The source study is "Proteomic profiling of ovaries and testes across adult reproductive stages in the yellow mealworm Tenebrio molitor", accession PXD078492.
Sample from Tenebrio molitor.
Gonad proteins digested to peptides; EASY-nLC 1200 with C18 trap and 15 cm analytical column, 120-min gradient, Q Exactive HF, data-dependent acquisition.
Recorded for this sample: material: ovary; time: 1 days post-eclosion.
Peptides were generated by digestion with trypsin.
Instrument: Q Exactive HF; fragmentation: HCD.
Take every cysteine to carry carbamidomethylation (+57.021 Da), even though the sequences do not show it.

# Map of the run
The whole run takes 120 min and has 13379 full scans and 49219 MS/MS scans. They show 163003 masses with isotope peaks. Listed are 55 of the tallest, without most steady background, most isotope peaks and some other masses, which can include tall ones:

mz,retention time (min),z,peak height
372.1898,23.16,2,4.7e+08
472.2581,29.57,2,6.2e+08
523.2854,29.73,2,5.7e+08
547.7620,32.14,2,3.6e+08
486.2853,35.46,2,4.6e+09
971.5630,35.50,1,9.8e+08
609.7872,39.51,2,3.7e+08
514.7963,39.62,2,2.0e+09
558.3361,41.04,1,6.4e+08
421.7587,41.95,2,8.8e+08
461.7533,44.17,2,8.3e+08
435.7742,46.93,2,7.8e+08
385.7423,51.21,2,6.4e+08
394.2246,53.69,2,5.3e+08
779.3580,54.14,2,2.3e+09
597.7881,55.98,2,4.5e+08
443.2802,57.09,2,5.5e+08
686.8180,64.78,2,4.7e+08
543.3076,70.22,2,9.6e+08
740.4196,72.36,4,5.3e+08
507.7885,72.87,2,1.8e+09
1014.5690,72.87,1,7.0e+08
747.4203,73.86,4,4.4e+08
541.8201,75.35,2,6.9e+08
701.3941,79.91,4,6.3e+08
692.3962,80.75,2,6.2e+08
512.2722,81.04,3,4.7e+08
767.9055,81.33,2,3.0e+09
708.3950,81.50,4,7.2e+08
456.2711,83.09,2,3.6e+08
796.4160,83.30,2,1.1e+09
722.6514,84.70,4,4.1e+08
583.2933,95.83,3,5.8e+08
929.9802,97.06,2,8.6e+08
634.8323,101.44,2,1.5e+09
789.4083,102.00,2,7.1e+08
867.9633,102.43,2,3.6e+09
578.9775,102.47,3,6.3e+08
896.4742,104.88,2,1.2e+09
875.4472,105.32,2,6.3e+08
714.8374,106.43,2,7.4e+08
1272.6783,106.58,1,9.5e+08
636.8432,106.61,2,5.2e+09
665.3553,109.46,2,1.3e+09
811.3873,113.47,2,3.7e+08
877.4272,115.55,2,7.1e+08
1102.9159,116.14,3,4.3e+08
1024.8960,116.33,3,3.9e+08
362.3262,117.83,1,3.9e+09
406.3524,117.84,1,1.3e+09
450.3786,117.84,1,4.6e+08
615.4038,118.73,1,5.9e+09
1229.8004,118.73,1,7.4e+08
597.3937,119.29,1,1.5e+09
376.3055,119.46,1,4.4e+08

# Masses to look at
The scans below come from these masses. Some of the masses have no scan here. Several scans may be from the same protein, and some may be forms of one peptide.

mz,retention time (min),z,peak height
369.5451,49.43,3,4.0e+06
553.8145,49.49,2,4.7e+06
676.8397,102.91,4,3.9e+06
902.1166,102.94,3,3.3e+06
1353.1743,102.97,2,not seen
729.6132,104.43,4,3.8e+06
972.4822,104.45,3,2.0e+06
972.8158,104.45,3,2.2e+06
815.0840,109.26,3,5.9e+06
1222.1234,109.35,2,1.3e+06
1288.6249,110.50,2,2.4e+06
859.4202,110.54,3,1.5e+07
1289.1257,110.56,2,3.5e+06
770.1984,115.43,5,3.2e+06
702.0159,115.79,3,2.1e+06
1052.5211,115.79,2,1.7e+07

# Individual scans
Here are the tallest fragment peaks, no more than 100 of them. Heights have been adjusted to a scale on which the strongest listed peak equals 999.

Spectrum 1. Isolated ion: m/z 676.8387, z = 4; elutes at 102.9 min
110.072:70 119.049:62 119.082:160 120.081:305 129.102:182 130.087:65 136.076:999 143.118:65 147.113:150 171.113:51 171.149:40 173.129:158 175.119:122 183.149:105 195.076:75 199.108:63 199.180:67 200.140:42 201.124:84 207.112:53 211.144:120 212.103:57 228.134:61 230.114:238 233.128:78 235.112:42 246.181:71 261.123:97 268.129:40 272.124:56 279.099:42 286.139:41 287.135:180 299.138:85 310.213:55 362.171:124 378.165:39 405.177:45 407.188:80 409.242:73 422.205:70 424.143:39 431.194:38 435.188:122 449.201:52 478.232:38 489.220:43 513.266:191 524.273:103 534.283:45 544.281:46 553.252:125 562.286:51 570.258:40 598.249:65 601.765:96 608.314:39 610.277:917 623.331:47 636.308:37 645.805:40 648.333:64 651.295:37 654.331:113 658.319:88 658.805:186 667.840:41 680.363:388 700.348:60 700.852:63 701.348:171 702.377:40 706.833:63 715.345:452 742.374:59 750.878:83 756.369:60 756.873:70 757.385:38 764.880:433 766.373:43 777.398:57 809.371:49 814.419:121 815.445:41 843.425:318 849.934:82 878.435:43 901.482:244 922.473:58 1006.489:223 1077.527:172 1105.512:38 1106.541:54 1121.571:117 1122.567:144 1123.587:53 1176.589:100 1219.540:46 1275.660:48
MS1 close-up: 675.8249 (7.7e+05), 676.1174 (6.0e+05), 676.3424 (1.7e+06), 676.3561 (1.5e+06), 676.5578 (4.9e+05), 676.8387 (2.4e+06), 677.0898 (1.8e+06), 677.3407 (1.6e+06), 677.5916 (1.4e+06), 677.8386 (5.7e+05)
Putative IDs:
1) KSDNRNDFQNPLVVAYYGVDYVK (prob. 99%)
From: Xaa-Pro dipeptidase (GEV33_007111, A0A8J6HBC0)
Matched peaks: imm F 120.081 | y1-H2O 129.102 | y1-NH3 130.087 | imm Y 136.076 | int. VA-CO 143.118 | y1 147.113 | int. VA 171.113 | int. PL-CO 183.149 | b2-NH3 199.108 | int. PL 211.144 | int. NP 212.103 | y2 246.181 | int. GVD 272.124 | int. DY 279.099 | int. PLV 310.213 | int. VDY 378.165 | b10³⁺ 407.188 | y3 409.242 | int. YGVD 435.188 | b8²⁺ 489.220 | y4 524.273 | b9²⁺ 553.252 | b10-NH3²⁺ 601.765 | b10²⁺ 610.277 | y5 623.331 | b11²⁺ 658.805 | y6 680.363 | b12-NH3²⁺ 706.833 | b6 715.345 | b13-NH3²⁺ 756.369 | b13-NH3²⁺ M+1 756.873 | b13²⁺ 764.880 | b14²⁺ 814.419 | y7 843.425 | b15²⁺ 849.934 | b16-H2O²⁺ 922.473 | y8 1006.489 | y9 1077.527 | b9 1105.512 | y19-H2O²⁺ 1121.571 | y10 1176.589 | b10 1219.540 | y11 1275.660

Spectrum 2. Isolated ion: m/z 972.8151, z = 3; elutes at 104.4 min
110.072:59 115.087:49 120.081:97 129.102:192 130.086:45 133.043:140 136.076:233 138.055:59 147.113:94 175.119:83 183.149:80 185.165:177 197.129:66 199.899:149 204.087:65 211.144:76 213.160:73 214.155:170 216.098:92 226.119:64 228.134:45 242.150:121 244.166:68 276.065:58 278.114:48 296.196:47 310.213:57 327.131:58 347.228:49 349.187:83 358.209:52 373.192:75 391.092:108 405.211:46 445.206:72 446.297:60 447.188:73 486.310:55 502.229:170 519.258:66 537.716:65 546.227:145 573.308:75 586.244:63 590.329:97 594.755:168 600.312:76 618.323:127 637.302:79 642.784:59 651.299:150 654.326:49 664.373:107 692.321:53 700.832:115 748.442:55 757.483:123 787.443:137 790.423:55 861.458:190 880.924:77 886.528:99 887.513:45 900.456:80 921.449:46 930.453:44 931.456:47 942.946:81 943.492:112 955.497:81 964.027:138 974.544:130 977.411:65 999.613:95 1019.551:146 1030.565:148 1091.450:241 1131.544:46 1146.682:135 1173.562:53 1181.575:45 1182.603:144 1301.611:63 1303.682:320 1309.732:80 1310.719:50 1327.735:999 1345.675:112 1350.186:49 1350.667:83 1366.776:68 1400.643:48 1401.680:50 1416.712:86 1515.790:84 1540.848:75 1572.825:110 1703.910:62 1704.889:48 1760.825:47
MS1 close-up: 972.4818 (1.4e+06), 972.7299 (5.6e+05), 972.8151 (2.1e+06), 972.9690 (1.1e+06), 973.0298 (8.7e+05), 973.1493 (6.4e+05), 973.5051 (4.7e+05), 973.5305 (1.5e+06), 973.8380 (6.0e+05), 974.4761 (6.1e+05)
Putative IDs:
1) SDNRNDFQNPLVVAYYGVDYVKNPK selected as M+1 (prob. 99%)
From: Xaa-Pro dipeptidase (GEV33_007111, A0A8J6HBC0)
Matched peaks: imm F 120.081 | y1-H2O 129.102 | y1-NH3 130.086 | imm Y 136.076 | y1 147.113 | y2 244.166 | int. PLV 310.213 | y3 358.209 | y4 486.310 | b9-NH3²⁺ 537.716 | b9²⁺ 546.227 | b10-NH3²⁺ 586.244 | b10²⁺ 594.755 | b11-NH3²⁺ 642.784 | b11²⁺ 651.299 | b12-NH3²⁺ 692.321 | b12²⁺ 700.832 | y6 748.442 | b8 977.411 | y9 1019.551 | b9 1091.450 | y10 1182.603 | b11 1301.611 | y11 1345.675 | b12 1400.643 | y12 1416.712 | y13 1515.790

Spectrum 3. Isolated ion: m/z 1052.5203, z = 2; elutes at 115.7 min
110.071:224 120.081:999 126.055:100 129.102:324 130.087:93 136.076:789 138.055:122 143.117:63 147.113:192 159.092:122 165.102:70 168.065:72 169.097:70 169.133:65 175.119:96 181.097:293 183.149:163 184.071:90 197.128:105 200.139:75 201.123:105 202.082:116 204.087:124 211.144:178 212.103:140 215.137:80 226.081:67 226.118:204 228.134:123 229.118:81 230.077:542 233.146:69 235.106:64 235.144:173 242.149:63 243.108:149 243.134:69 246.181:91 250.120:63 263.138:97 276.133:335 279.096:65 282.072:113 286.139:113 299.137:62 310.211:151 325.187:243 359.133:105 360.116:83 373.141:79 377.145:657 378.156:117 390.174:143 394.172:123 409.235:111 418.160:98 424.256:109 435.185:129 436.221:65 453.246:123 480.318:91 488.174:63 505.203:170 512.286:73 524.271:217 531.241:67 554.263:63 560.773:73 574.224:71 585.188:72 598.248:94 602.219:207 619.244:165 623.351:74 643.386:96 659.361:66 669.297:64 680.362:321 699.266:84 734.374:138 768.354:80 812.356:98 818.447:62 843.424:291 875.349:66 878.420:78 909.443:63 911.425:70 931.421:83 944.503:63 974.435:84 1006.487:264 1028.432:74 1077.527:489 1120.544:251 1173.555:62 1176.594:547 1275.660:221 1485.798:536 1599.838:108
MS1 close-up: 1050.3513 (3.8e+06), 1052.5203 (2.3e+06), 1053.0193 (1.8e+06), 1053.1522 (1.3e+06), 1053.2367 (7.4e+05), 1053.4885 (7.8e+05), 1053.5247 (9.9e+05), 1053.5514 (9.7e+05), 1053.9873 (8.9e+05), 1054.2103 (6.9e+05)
Compared with scan 1, the neutral mass is about 600.30 Da lighter. Recurring here: scan 1's y2, y4, y6, y7, y8, y9, y10 and y11. Moved by the same mass: scan 1's b9 to 505.203 (b4 here), b10 to 619.244 (b5 here).
Putative IDs:
1) NDFQNPLVVAYYGVDYVK (prob. 99%)
From: Xaa-Pro dipeptidase (GEV33_007111, A0A8J6HBC0)
Matched peaks: imm F 120.081 | y1-H2O 129.102 | y1-NH3 130.087 | imm Y 136.076 | y1 147.113 | int. PL-CO 183.149 | a2 202.082 | int. PL 211.144 | int. NP 212.103 | b2 230.077 | int. AY 235.106 | int. YV-CO 235.144 | int. QN 243.108 | y2 246.181 | int. YV 263.138 | int. FQ 276.133 | int. DY 279.096 | int. PLV 310.211 | int. NPL 325.187 | b3-H2O 359.133 | b3-NH3 360.116 | b3 377.145 | int. FQN 390.174 | int. NPLV 424.256 | int. YGVD 435.185 | int. QNPL 453.246 | int. PLVVA 480.318 | b4-NH3 488.174 | b4 505.203 | y4 524.271 | b5-NH3 602.219 | b5 619.244 | y6 680.362 | b6-NH3 699.266 | b7-NH3 812.356 | y7 843.424 | b8-NH3 911.425 | y8 1006.487 | y9 1077.527 | y10 1176.594 | y11 1275.660 | y13 1485.798 | y14 1599.838

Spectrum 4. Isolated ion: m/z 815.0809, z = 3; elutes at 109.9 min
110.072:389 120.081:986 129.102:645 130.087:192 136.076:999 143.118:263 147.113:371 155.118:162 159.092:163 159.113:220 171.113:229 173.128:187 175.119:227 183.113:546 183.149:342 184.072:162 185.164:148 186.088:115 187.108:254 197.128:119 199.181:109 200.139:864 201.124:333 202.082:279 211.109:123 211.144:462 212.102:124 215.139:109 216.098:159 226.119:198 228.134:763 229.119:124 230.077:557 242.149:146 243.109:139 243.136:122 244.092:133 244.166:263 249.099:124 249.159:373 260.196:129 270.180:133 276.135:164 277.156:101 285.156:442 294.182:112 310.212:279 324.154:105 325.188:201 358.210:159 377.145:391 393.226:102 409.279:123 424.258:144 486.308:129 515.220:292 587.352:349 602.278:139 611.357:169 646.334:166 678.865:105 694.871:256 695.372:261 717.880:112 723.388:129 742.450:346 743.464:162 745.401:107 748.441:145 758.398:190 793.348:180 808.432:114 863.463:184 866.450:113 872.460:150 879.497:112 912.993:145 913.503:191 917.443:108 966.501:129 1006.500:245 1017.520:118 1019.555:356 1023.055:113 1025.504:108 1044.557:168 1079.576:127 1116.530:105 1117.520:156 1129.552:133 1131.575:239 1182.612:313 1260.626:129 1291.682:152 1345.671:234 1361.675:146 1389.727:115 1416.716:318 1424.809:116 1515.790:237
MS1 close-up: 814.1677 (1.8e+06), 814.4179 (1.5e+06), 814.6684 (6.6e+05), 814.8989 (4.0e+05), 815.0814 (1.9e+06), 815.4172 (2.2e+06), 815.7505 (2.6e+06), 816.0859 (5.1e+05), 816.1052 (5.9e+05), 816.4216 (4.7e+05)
Relative to scan 3, this peptide measures about 339.19 Da heavier. The peaks in common include scan 3's b2, b3 and y1. Shifted by that mass: scan 3's y4 to 863.463 (y7 here), y6 to 1019.555 (y9 here), y7 to 1182.612 (y10 here), y8 to 1345.671 (y11 here), y9 to 1416.716 (y12 here).
Putative IDs:
1) NDFQNPLVVAYYGVDYVKNPK (prob. 99%)
From: Xaa-Pro dipeptidase (GEV33_007111, A0A8J6HBC0)
Matched peaks: imm F 120.081 | y1-H2O 129.102 | y1-NH3 130.087 | imm Y 136.076 | y1 147.113 | a2 202.082 | b2 230.077 | y2 244.166 | int. VVA 270.180 | int. PLV 310.212 | int. NPL 325.188 | y3 358.210 | b3 377.145 | int. PLVV 409.279 | int. NPLV 424.258 | y4 486.308 | y6 748.441 | y13²⁺ 758.398 | y7 863.463 | y16²⁺ 912.993 | y9 1019.555 | y10 1182.612 | y11 1345.671 | y12 1416.716 | y13 1515.790

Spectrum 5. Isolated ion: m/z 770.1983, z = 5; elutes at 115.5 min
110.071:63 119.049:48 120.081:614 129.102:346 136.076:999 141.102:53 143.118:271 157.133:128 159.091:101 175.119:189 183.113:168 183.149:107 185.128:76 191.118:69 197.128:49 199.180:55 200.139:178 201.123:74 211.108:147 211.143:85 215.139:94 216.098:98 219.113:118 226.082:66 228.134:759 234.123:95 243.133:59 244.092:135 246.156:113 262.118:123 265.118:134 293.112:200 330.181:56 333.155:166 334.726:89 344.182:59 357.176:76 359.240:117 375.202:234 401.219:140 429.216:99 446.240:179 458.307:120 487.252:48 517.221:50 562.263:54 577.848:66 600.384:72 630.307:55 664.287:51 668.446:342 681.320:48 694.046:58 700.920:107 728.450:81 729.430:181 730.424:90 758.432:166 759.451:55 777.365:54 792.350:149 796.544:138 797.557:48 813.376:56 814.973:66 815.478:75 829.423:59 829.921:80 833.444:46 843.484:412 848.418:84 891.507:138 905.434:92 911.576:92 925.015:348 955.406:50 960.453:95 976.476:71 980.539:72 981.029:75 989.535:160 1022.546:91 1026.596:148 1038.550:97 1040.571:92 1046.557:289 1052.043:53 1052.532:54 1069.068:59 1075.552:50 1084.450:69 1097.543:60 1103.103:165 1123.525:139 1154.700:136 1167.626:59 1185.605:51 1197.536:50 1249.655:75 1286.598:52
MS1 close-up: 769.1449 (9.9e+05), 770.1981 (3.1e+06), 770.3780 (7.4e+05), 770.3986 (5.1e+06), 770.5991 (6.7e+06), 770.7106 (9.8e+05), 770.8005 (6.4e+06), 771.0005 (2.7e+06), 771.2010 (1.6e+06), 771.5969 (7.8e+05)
Putative IDs:
1) INFAISAKDDFQYELNEYGIDFVKDDKPIVLAR (prob. 99%)
From: Xaa-Pro dipeptidase (GEV33_007111, A0A8J6HBC0)
Matched peaks: imm F 120.081 | imm Y 136.076 | int. AI-CO 157.133 | y1 175.119 | int. IS-H2O 183.113 | int. PI-CO 183.149 | int. AI 185.128 | int. FA-CO 191.118 | a2 200.139 | int. IS 201.123 | b2-NH3 211.108 | int. PI 211.143 | int. EL-CO 215.139 | int. NE-CO 216.098 | int. FA 219.113 | int. NE-H2O 226.082 | b2 228.134 | int. NF-CO 234.123 | int. EL 243.133 | int. NE 244.092 | y2 246.156 | int. NF 262.118 | int. YE-CO 265.118 | int. YE 293.112 | int. NFA 333.155 | y6²⁺ 334.726 | int. ELN 357.176 | y3 359.240 | b3 375.202 | b4-NH3 429.216 | b4 446.240 | y4 458.307 | int. KDDK 487.252 | y10²⁺ 577.848 | y6 668.446 | y12²⁺ 700.920 | y13²⁺ 758.432 | y7 796.544 | b14-NH3²⁺ 813.376 | y14²⁺ 814.973 | y14²⁺ M+1 815.478 | y15²⁺ 843.484 | y8 911.576 | y16²⁺ 925.015 | y17-H2O²⁺ 980.539 | y17-NH3²⁺ 981.029 | y17²⁺ 989.535 | y9 1026.596 | y18²⁺ 1046.557 | b10 1075.552 | y19²⁺ 1103.103 | y10 1154.700 | y20²⁺ 1167.626

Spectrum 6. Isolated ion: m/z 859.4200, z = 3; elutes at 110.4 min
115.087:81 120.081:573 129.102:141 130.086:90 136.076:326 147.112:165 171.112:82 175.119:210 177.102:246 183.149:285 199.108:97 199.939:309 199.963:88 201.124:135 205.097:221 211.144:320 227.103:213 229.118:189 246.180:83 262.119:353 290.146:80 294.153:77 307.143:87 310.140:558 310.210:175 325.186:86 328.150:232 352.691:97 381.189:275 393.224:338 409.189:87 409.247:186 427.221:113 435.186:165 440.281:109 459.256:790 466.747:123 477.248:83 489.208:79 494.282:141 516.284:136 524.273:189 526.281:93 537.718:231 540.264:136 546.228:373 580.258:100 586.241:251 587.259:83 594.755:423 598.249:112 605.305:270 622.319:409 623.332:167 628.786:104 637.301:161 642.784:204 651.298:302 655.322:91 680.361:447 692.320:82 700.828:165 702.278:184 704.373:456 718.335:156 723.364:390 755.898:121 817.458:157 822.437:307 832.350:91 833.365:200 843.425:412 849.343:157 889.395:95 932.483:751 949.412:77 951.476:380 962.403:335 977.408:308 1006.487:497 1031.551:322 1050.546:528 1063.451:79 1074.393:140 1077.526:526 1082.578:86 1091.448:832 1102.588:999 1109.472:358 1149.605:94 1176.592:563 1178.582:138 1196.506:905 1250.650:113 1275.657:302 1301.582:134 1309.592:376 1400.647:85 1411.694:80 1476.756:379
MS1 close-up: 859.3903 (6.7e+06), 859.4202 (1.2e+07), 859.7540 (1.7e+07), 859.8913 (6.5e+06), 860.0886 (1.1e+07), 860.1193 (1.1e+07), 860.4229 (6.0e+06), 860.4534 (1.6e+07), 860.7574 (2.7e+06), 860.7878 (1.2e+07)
Against scan 1, the neutral mass is about 128.09 Da lighter. Shared peaks include that scan's y4, y5, y6, y7, y8, y9, y10 and y11. Shifted by that mass, divided by the ion's charge: that scan's b6 to 587.259 (b5 here), b9 to 977.408 (b8 here), b9²⁺ to 489.208 (b8²⁺ here), b10 to 1091.448 (b9 here), b10²⁺ to 546.228 (b9²⁺ here).
Putative IDs:
1) SDNRNDFQNPLVVAYYGVDYVK (prob. 99%)
From: Xaa-Pro dipeptidase (GEV33_007111, A0A8J6HBC0)
Matched peaks: imm F 120.081 | y1-H2O 129.102 | y1-NH3 130.086 | imm Y 136.076 | y1 147.112 | y2 246.180 | int. PLV 310.210 | int. NPL 325.186 | y3 409.247 | int. YGVD 435.186 | b8²⁺ 489.208 | y4 524.273 | b9-NH3²⁺ 537.718 | b9²⁺ 546.228 | b10-NH3²⁺ 586.241 | b5 587.259 | b10²⁺ 594.755 | y5 623.332 | b11-NH3²⁺ 642.784 | b11²⁺ 651.298 | y6 680.361 | b12-NH3²⁺ 692.320 | b12²⁺ 700.828 | b6 702.278 | y7 843.425 | b7 849.343 | a8 949.412 | b8 977.408 | y8 1006.487 | a9 1063.451 | y9 1077.526 | b9 1091.448 | y10 1176.592 | y20-H2O²⁺ 1178.582 | y11 1275.657 | b11 1301.582 | b12 1400.647

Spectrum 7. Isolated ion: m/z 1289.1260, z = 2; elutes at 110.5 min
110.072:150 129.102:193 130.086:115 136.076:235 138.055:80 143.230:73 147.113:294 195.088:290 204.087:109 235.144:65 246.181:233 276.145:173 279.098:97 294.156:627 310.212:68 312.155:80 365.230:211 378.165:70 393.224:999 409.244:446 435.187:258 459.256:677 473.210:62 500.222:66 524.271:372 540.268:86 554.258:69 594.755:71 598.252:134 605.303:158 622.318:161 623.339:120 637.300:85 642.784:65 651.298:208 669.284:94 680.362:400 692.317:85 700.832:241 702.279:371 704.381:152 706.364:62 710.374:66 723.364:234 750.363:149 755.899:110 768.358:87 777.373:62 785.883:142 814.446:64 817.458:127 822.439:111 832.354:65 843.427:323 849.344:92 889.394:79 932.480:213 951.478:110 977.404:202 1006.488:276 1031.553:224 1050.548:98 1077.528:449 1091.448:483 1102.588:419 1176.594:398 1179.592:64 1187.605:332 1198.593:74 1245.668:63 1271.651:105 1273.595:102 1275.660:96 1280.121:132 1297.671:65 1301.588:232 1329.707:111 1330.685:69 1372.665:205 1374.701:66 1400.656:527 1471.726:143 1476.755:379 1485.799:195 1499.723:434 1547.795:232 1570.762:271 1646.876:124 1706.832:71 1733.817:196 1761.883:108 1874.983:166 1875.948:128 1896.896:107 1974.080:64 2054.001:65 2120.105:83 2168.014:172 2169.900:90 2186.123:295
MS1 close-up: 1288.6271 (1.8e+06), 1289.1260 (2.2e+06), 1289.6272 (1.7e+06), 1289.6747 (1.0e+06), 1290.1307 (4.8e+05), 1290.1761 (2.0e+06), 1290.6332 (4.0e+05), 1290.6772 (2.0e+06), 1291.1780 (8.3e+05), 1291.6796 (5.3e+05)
Putative IDs:
1) SDNRNDFQNPLVVAYYGVDYVK selected as M+1 (prob. 99%)
From: Xaa-Pro dipeptidase (GEV33_007111, A0A8J6HBC0)
Matched peaks: y1-H2O 129.102 | y1-NH3 130.086 | imm Y 136.076 | y1 147.113 | y2 246.181 | int. DY 279.098 | int. PLV 310.212 | int. VDY 378.165 | y3 409.244 | int. YGVD 435.187 | b4 473.210 | int. DNRN 500.222 | y4 524.271 | y5 623.339 | b11-NH3²⁺ 642.784 | b11²⁺ 651.298 | y6 680.362 | b12-NH3²⁺ 692.317 | b12²⁺ 700.832 | b6 702.279 | b13²⁺ 750.363 | b14-NH3²⁺ 777.373 | b14²⁺ 785.883 | y7 843.427 | b7 849.344 | b8 977.404 | y8 1006.488 | y9 1077.528 | b9 1091.448 | y10 1176.594 | y20²⁺ 1187.605 | a11 1273.595 | y11 1275.660 | precursor-NH3²⁺ 1280.121 | b11 1301.588 | a12 1372.665 | b12 1400.656 | a13 1471.726 | y13 1485.799 | b13 1499.723 | b14 1570.762 | b15 1733.817 | y16 1874.983 | b16 1896.896 | b19 2168.014

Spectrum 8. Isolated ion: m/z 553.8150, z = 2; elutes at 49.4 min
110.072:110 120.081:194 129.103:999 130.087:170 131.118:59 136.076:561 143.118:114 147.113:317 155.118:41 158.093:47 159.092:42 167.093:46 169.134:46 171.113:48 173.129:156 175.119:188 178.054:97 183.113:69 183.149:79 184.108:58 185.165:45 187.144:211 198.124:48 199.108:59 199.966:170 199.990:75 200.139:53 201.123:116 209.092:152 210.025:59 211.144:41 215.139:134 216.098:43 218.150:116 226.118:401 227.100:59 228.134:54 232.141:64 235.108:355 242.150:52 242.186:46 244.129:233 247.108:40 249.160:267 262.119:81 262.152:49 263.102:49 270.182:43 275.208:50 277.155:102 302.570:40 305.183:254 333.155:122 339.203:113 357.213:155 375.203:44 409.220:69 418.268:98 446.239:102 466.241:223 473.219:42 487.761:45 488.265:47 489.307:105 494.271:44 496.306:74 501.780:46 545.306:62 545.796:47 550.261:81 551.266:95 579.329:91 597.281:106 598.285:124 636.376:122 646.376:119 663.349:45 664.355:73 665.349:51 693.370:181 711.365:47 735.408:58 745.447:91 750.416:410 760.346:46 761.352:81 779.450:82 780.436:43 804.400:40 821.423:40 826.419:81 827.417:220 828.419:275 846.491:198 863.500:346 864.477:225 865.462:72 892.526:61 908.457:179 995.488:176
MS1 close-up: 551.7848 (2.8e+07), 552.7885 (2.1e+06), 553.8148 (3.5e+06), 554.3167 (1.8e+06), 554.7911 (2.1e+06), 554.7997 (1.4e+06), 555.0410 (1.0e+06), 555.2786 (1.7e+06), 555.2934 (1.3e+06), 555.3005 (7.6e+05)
Putative IDs:
1) DKINFAISAK (prob. 99%)
From: Xaa-Pro dipeptidase (GEV33_007111, A0A8J6HBC0)
Matched peaks: imm F 120.081 | y1-H2O 129.103 | y1-NH3 130.087 | y1 147.113 | y2-H2O 200.139 | y2-NH3 201.123 | y2 218.150 | b2-H2O 226.118 | b2-NH3 227.100 | b2 244.129 | y3 305.183 | int. NFA 333.155 | b3-H2O 339.203 | b3 357.213 | int. INF 375.203 | y4 418.268 | int. INFA 446.239 | y5 489.307 | y9²⁺ 496.306 | precursor-NH3²⁺ 545.306 | y6 636.376 | y7 750.416 | y8 863.500

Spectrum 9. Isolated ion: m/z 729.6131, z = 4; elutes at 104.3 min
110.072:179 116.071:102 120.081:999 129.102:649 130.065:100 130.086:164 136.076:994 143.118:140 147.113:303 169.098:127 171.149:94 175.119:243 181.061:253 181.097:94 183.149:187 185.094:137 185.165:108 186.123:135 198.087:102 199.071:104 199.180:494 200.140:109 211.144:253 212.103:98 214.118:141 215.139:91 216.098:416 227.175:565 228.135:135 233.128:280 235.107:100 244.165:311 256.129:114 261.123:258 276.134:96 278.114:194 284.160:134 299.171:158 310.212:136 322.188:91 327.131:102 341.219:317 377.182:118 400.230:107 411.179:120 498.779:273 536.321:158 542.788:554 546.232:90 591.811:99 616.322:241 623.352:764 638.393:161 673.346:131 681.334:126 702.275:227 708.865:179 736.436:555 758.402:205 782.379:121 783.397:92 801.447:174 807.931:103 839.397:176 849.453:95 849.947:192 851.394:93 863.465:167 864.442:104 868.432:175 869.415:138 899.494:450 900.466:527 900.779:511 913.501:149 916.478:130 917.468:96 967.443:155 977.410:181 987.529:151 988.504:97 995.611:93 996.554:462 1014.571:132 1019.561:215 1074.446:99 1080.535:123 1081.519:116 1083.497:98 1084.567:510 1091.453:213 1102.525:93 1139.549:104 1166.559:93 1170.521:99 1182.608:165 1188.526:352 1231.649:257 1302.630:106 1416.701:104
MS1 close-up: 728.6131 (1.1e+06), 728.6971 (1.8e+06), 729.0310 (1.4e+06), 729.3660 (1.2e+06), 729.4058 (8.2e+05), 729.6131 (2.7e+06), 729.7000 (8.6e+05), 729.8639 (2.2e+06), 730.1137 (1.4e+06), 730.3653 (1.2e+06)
Relative to scan 6, this peptide measures about 339.19 Da heavier. Recurring here: scan 6's b6, b8, b9, b9²⁺ and y1. Moved by the same mass: scan 6's b7 to 1188.526 (b10 here), y4 to 863.465 (y7 here), y6 to 1019.561 (y9 here), y7 to 1182.608 (y10 here), y9 to 1416.701 (y12 here).
Putative IDs:
1) SDNRNDFQNPLVVAYYGVDYVKNPK (prob. 99%)
From: Xaa-Pro dipeptidase (GEV33_007111, A0A8J6HBC0)
Matched peaks: imm F 120.081 | y1-H2O 129.102 | y1-NH3 130.086 | imm Y 136.076 | y1 147.113 | y2 244.165 | int. PLV 310.212 | b9²⁺ 546.232 | y10²⁺ 591.811 | y11²⁺ 673.346 | b6 702.275 | y12²⁺ 708.865 | y13²⁺ 758.402 | y14²⁺ 807.931 | y7 863.465 | b8 977.410 | y9 1019.561 | b9 1091.453 | y10 1182.608 | b10 1188.526 | y12 1416.701

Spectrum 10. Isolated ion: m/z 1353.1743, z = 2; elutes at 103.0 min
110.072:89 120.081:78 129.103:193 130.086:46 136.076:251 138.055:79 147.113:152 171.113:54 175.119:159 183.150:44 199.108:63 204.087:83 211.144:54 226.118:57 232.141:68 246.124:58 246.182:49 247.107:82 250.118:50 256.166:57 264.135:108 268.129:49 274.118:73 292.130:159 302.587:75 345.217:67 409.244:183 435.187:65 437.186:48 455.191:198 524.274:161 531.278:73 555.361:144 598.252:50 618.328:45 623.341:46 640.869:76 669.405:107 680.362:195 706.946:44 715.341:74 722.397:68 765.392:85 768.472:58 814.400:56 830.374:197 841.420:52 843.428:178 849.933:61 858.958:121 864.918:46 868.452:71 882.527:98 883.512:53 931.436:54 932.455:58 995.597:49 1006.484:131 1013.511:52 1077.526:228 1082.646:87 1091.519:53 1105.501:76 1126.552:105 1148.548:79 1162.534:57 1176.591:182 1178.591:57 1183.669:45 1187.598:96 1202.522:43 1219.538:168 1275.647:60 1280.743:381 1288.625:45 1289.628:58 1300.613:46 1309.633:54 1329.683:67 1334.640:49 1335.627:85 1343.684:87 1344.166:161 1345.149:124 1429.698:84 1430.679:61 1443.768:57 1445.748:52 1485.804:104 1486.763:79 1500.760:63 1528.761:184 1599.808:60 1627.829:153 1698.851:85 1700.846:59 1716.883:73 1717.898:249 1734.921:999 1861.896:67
Putative IDs:
1) KSDNRNDFQNPLVVAYYGVDYVK selected as M+1 (prob. 99%)
From: Xaa-Pro dipeptidase (GEV33_007111, A0A8J6HBC0)
Matched peaks: imm F 120.081 | y1-H2O 129.103 | y1-NH3 130.086 | imm Y 136.076 | y1 147.113 | b2-NH3 199.108 | y2 246.182 | y3 409.244 | int. YGVD 435.187 | int. AYYG 455.191 | y4 524.274 | y5 623.341 | y6 680.362 | b6 715.341 | b14²⁺ 814.400 | b7 830.374 | b15-NH3²⁺ 841.420 | y7 843.428 | b15²⁺ 849.933 | y8 1006.484 | y9 1077.526 | b9 1105.501 | b20²⁺ 1148.548 | y10 1176.591 | y20-H2O²⁺ 1178.591 | y20²⁺ 1187.598 | b10-NH3 1202.522 | b10 1219.538 | y11 1275.647 | y22²⁺ 1288.625 | precursor-H2O²⁺ 1343.684 | precursor-NH3²⁺ 1344.166 | b12 1429.698 | y13 1485.804 | a13 1500.760 | b13 1528.761 | b14 1627.829 | b15 1698.851 | b16 1861.896

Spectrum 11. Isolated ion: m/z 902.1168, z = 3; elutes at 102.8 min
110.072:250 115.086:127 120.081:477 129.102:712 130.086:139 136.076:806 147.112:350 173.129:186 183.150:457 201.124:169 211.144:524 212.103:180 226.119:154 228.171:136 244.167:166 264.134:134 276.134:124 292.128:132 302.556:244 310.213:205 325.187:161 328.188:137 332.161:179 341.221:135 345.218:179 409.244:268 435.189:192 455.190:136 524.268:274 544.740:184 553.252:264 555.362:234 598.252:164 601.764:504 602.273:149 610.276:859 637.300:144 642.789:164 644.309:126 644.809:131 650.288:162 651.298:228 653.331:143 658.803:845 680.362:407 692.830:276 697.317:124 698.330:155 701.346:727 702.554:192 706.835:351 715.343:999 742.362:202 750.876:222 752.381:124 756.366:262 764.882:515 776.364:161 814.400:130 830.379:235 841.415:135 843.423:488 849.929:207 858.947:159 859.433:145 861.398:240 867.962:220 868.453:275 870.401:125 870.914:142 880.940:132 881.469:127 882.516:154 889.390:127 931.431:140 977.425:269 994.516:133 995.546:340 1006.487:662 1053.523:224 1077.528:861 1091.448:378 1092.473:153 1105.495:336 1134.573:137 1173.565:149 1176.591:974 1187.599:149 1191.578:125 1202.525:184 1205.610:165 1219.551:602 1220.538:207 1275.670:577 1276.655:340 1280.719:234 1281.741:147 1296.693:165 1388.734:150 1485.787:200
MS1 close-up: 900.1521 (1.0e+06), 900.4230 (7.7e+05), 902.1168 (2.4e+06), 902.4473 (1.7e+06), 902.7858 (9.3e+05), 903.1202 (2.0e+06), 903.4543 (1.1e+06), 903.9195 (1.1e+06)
The same neutral mass as scan 1, in a different charge state and at about the same time. Shared peaks include scan 1's y3, y4, y6, y7, y8, y9, y10 and y11.
Putative IDs:
1) KSDNRNDFQNPLVVAYYGVDYVK (prob. 99%)
From: Xaa-Pro dipeptidase (GEV33_007111, A0A8J6HBC0)
Matched peaks: imm F 120.081 | y1-H2O 129.102 | y1-NH3 130.086 | imm Y 136.076 | y1 147.112 | int. PL-CO 183.150 | int. PL 211.144 | int. NP 212.103 | y2-H2O 228.171 | int. FQ 276.134 | int. PLV 310.213 | int. NPL 325.187 | y3 409.244 | int. YGVD 435.189 | int. AYYG 455.190 | y4 524.268 | b9-NH3²⁺ 544.740 | b9²⁺ 553.252 | b10-NH3²⁺ 601.764 | b10²⁺ 610.276 | b11-NH3²⁺ 650.288 | b11²⁺ 658.803 | y6 680.362 | b6-NH3 698.330 | b12-NH3²⁺ 706.835 | b6 715.343 | b13-NH3²⁺ 756.366 | b13²⁺ 764.882 | b14²⁺ 814.400 | b7 830.379 | b15-NH3²⁺ 841.415 | y7 843.423 | b15²⁺ 849.929 | b8 977.425 | y8 1006.487 | y9 1077.528 | b9 1105.495 | y10 1176.591 | y20²⁺ 1187.599 | b10-NH3 1202.525 | b10 1219.551 | y11 1275.670 | y12 1388.734 | y13 1485.787

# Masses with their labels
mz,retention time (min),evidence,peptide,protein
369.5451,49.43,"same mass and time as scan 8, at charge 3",DKINFAISAK,Xaa-Pro dipeptidase (A0A8J6HBC0)
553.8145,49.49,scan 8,DKINFAISAK,Xaa-Pro dipeptidase (A0A8J6HBC0)
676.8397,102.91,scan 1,KSDNRNDFQNPLVVAYYGVDYVK,Xaa-Pro dipeptidase (A0A8J6HBC0)
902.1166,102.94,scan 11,KSDNRNDFQNPLVVAYYGVDYVK,Xaa-Pro dipeptidase (A0A8J6HBC0)
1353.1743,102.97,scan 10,KSDNRNDFQNPLVVAYYGVDYVK selected as M+1,Xaa-Pro dipeptidase (A0A8J6HBC0)
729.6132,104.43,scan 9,SDNRNDFQNPLVVAYYGVDYVKNPK,Xaa-Pro dipeptidase (A0A8J6HBC0)
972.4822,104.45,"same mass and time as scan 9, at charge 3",SDNRNDFQNPLVVAYYGVDYVKNPK,Xaa-Pro dipeptidase (A0A8J6HBC0)
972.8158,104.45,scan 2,SDNRNDFQNPLVVAYYGVDYVKNPK selected as M+1,Xaa-Pro dipeptidase (A0A8J6HBC0)
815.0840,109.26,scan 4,NDFQNPLVVAYYGVDYVKNPK,Xaa-Pro dipeptidase (A0A8J6HBC0)
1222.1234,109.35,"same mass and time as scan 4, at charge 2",NDFQNPLVVAYYGVDYVKNPK,Xaa-Pro dipeptidase (A0A8J6HBC0)
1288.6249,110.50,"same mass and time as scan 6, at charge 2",SDNRNDFQNPLVVAYYGVDYVK,Xaa-Pro dipeptidase (A0A8J6HBC0)
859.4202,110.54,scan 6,SDNRNDFQNPLVVAYYGVDYVK,Xaa-Pro dipeptidase (A0A8J6HBC0)
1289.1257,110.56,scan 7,SDNRNDFQNPLVVAYYGVDYVK selected as M+1,Xaa-Pro dipeptidase (A0A8J6HBC0)
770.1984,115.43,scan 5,INFAISAKDDFQYELNEYGIDFVKDDKPIVLAR,Xaa-Pro dipeptidase (A0A8J6HBC0)
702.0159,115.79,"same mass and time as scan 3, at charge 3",NDFQNPLVVAYYGVDYVK,Xaa-Pro dipeptidase (A0A8J6HBC0)
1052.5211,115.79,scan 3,NDFQNPLVVAYYGVDYVK,Xaa-Pro dipeptidase (A0A8J6HBC0)

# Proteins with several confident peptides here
- Scans 1, 2, 3, 4, 5, 6, 7, 8, 9, 10 and 11: 7 peptides of Xaa-Pro dipeptidase (GEV33_007111, A0A8J6HBC0). These scans cover residues 243-268 and 286-320 of its 2178 residues.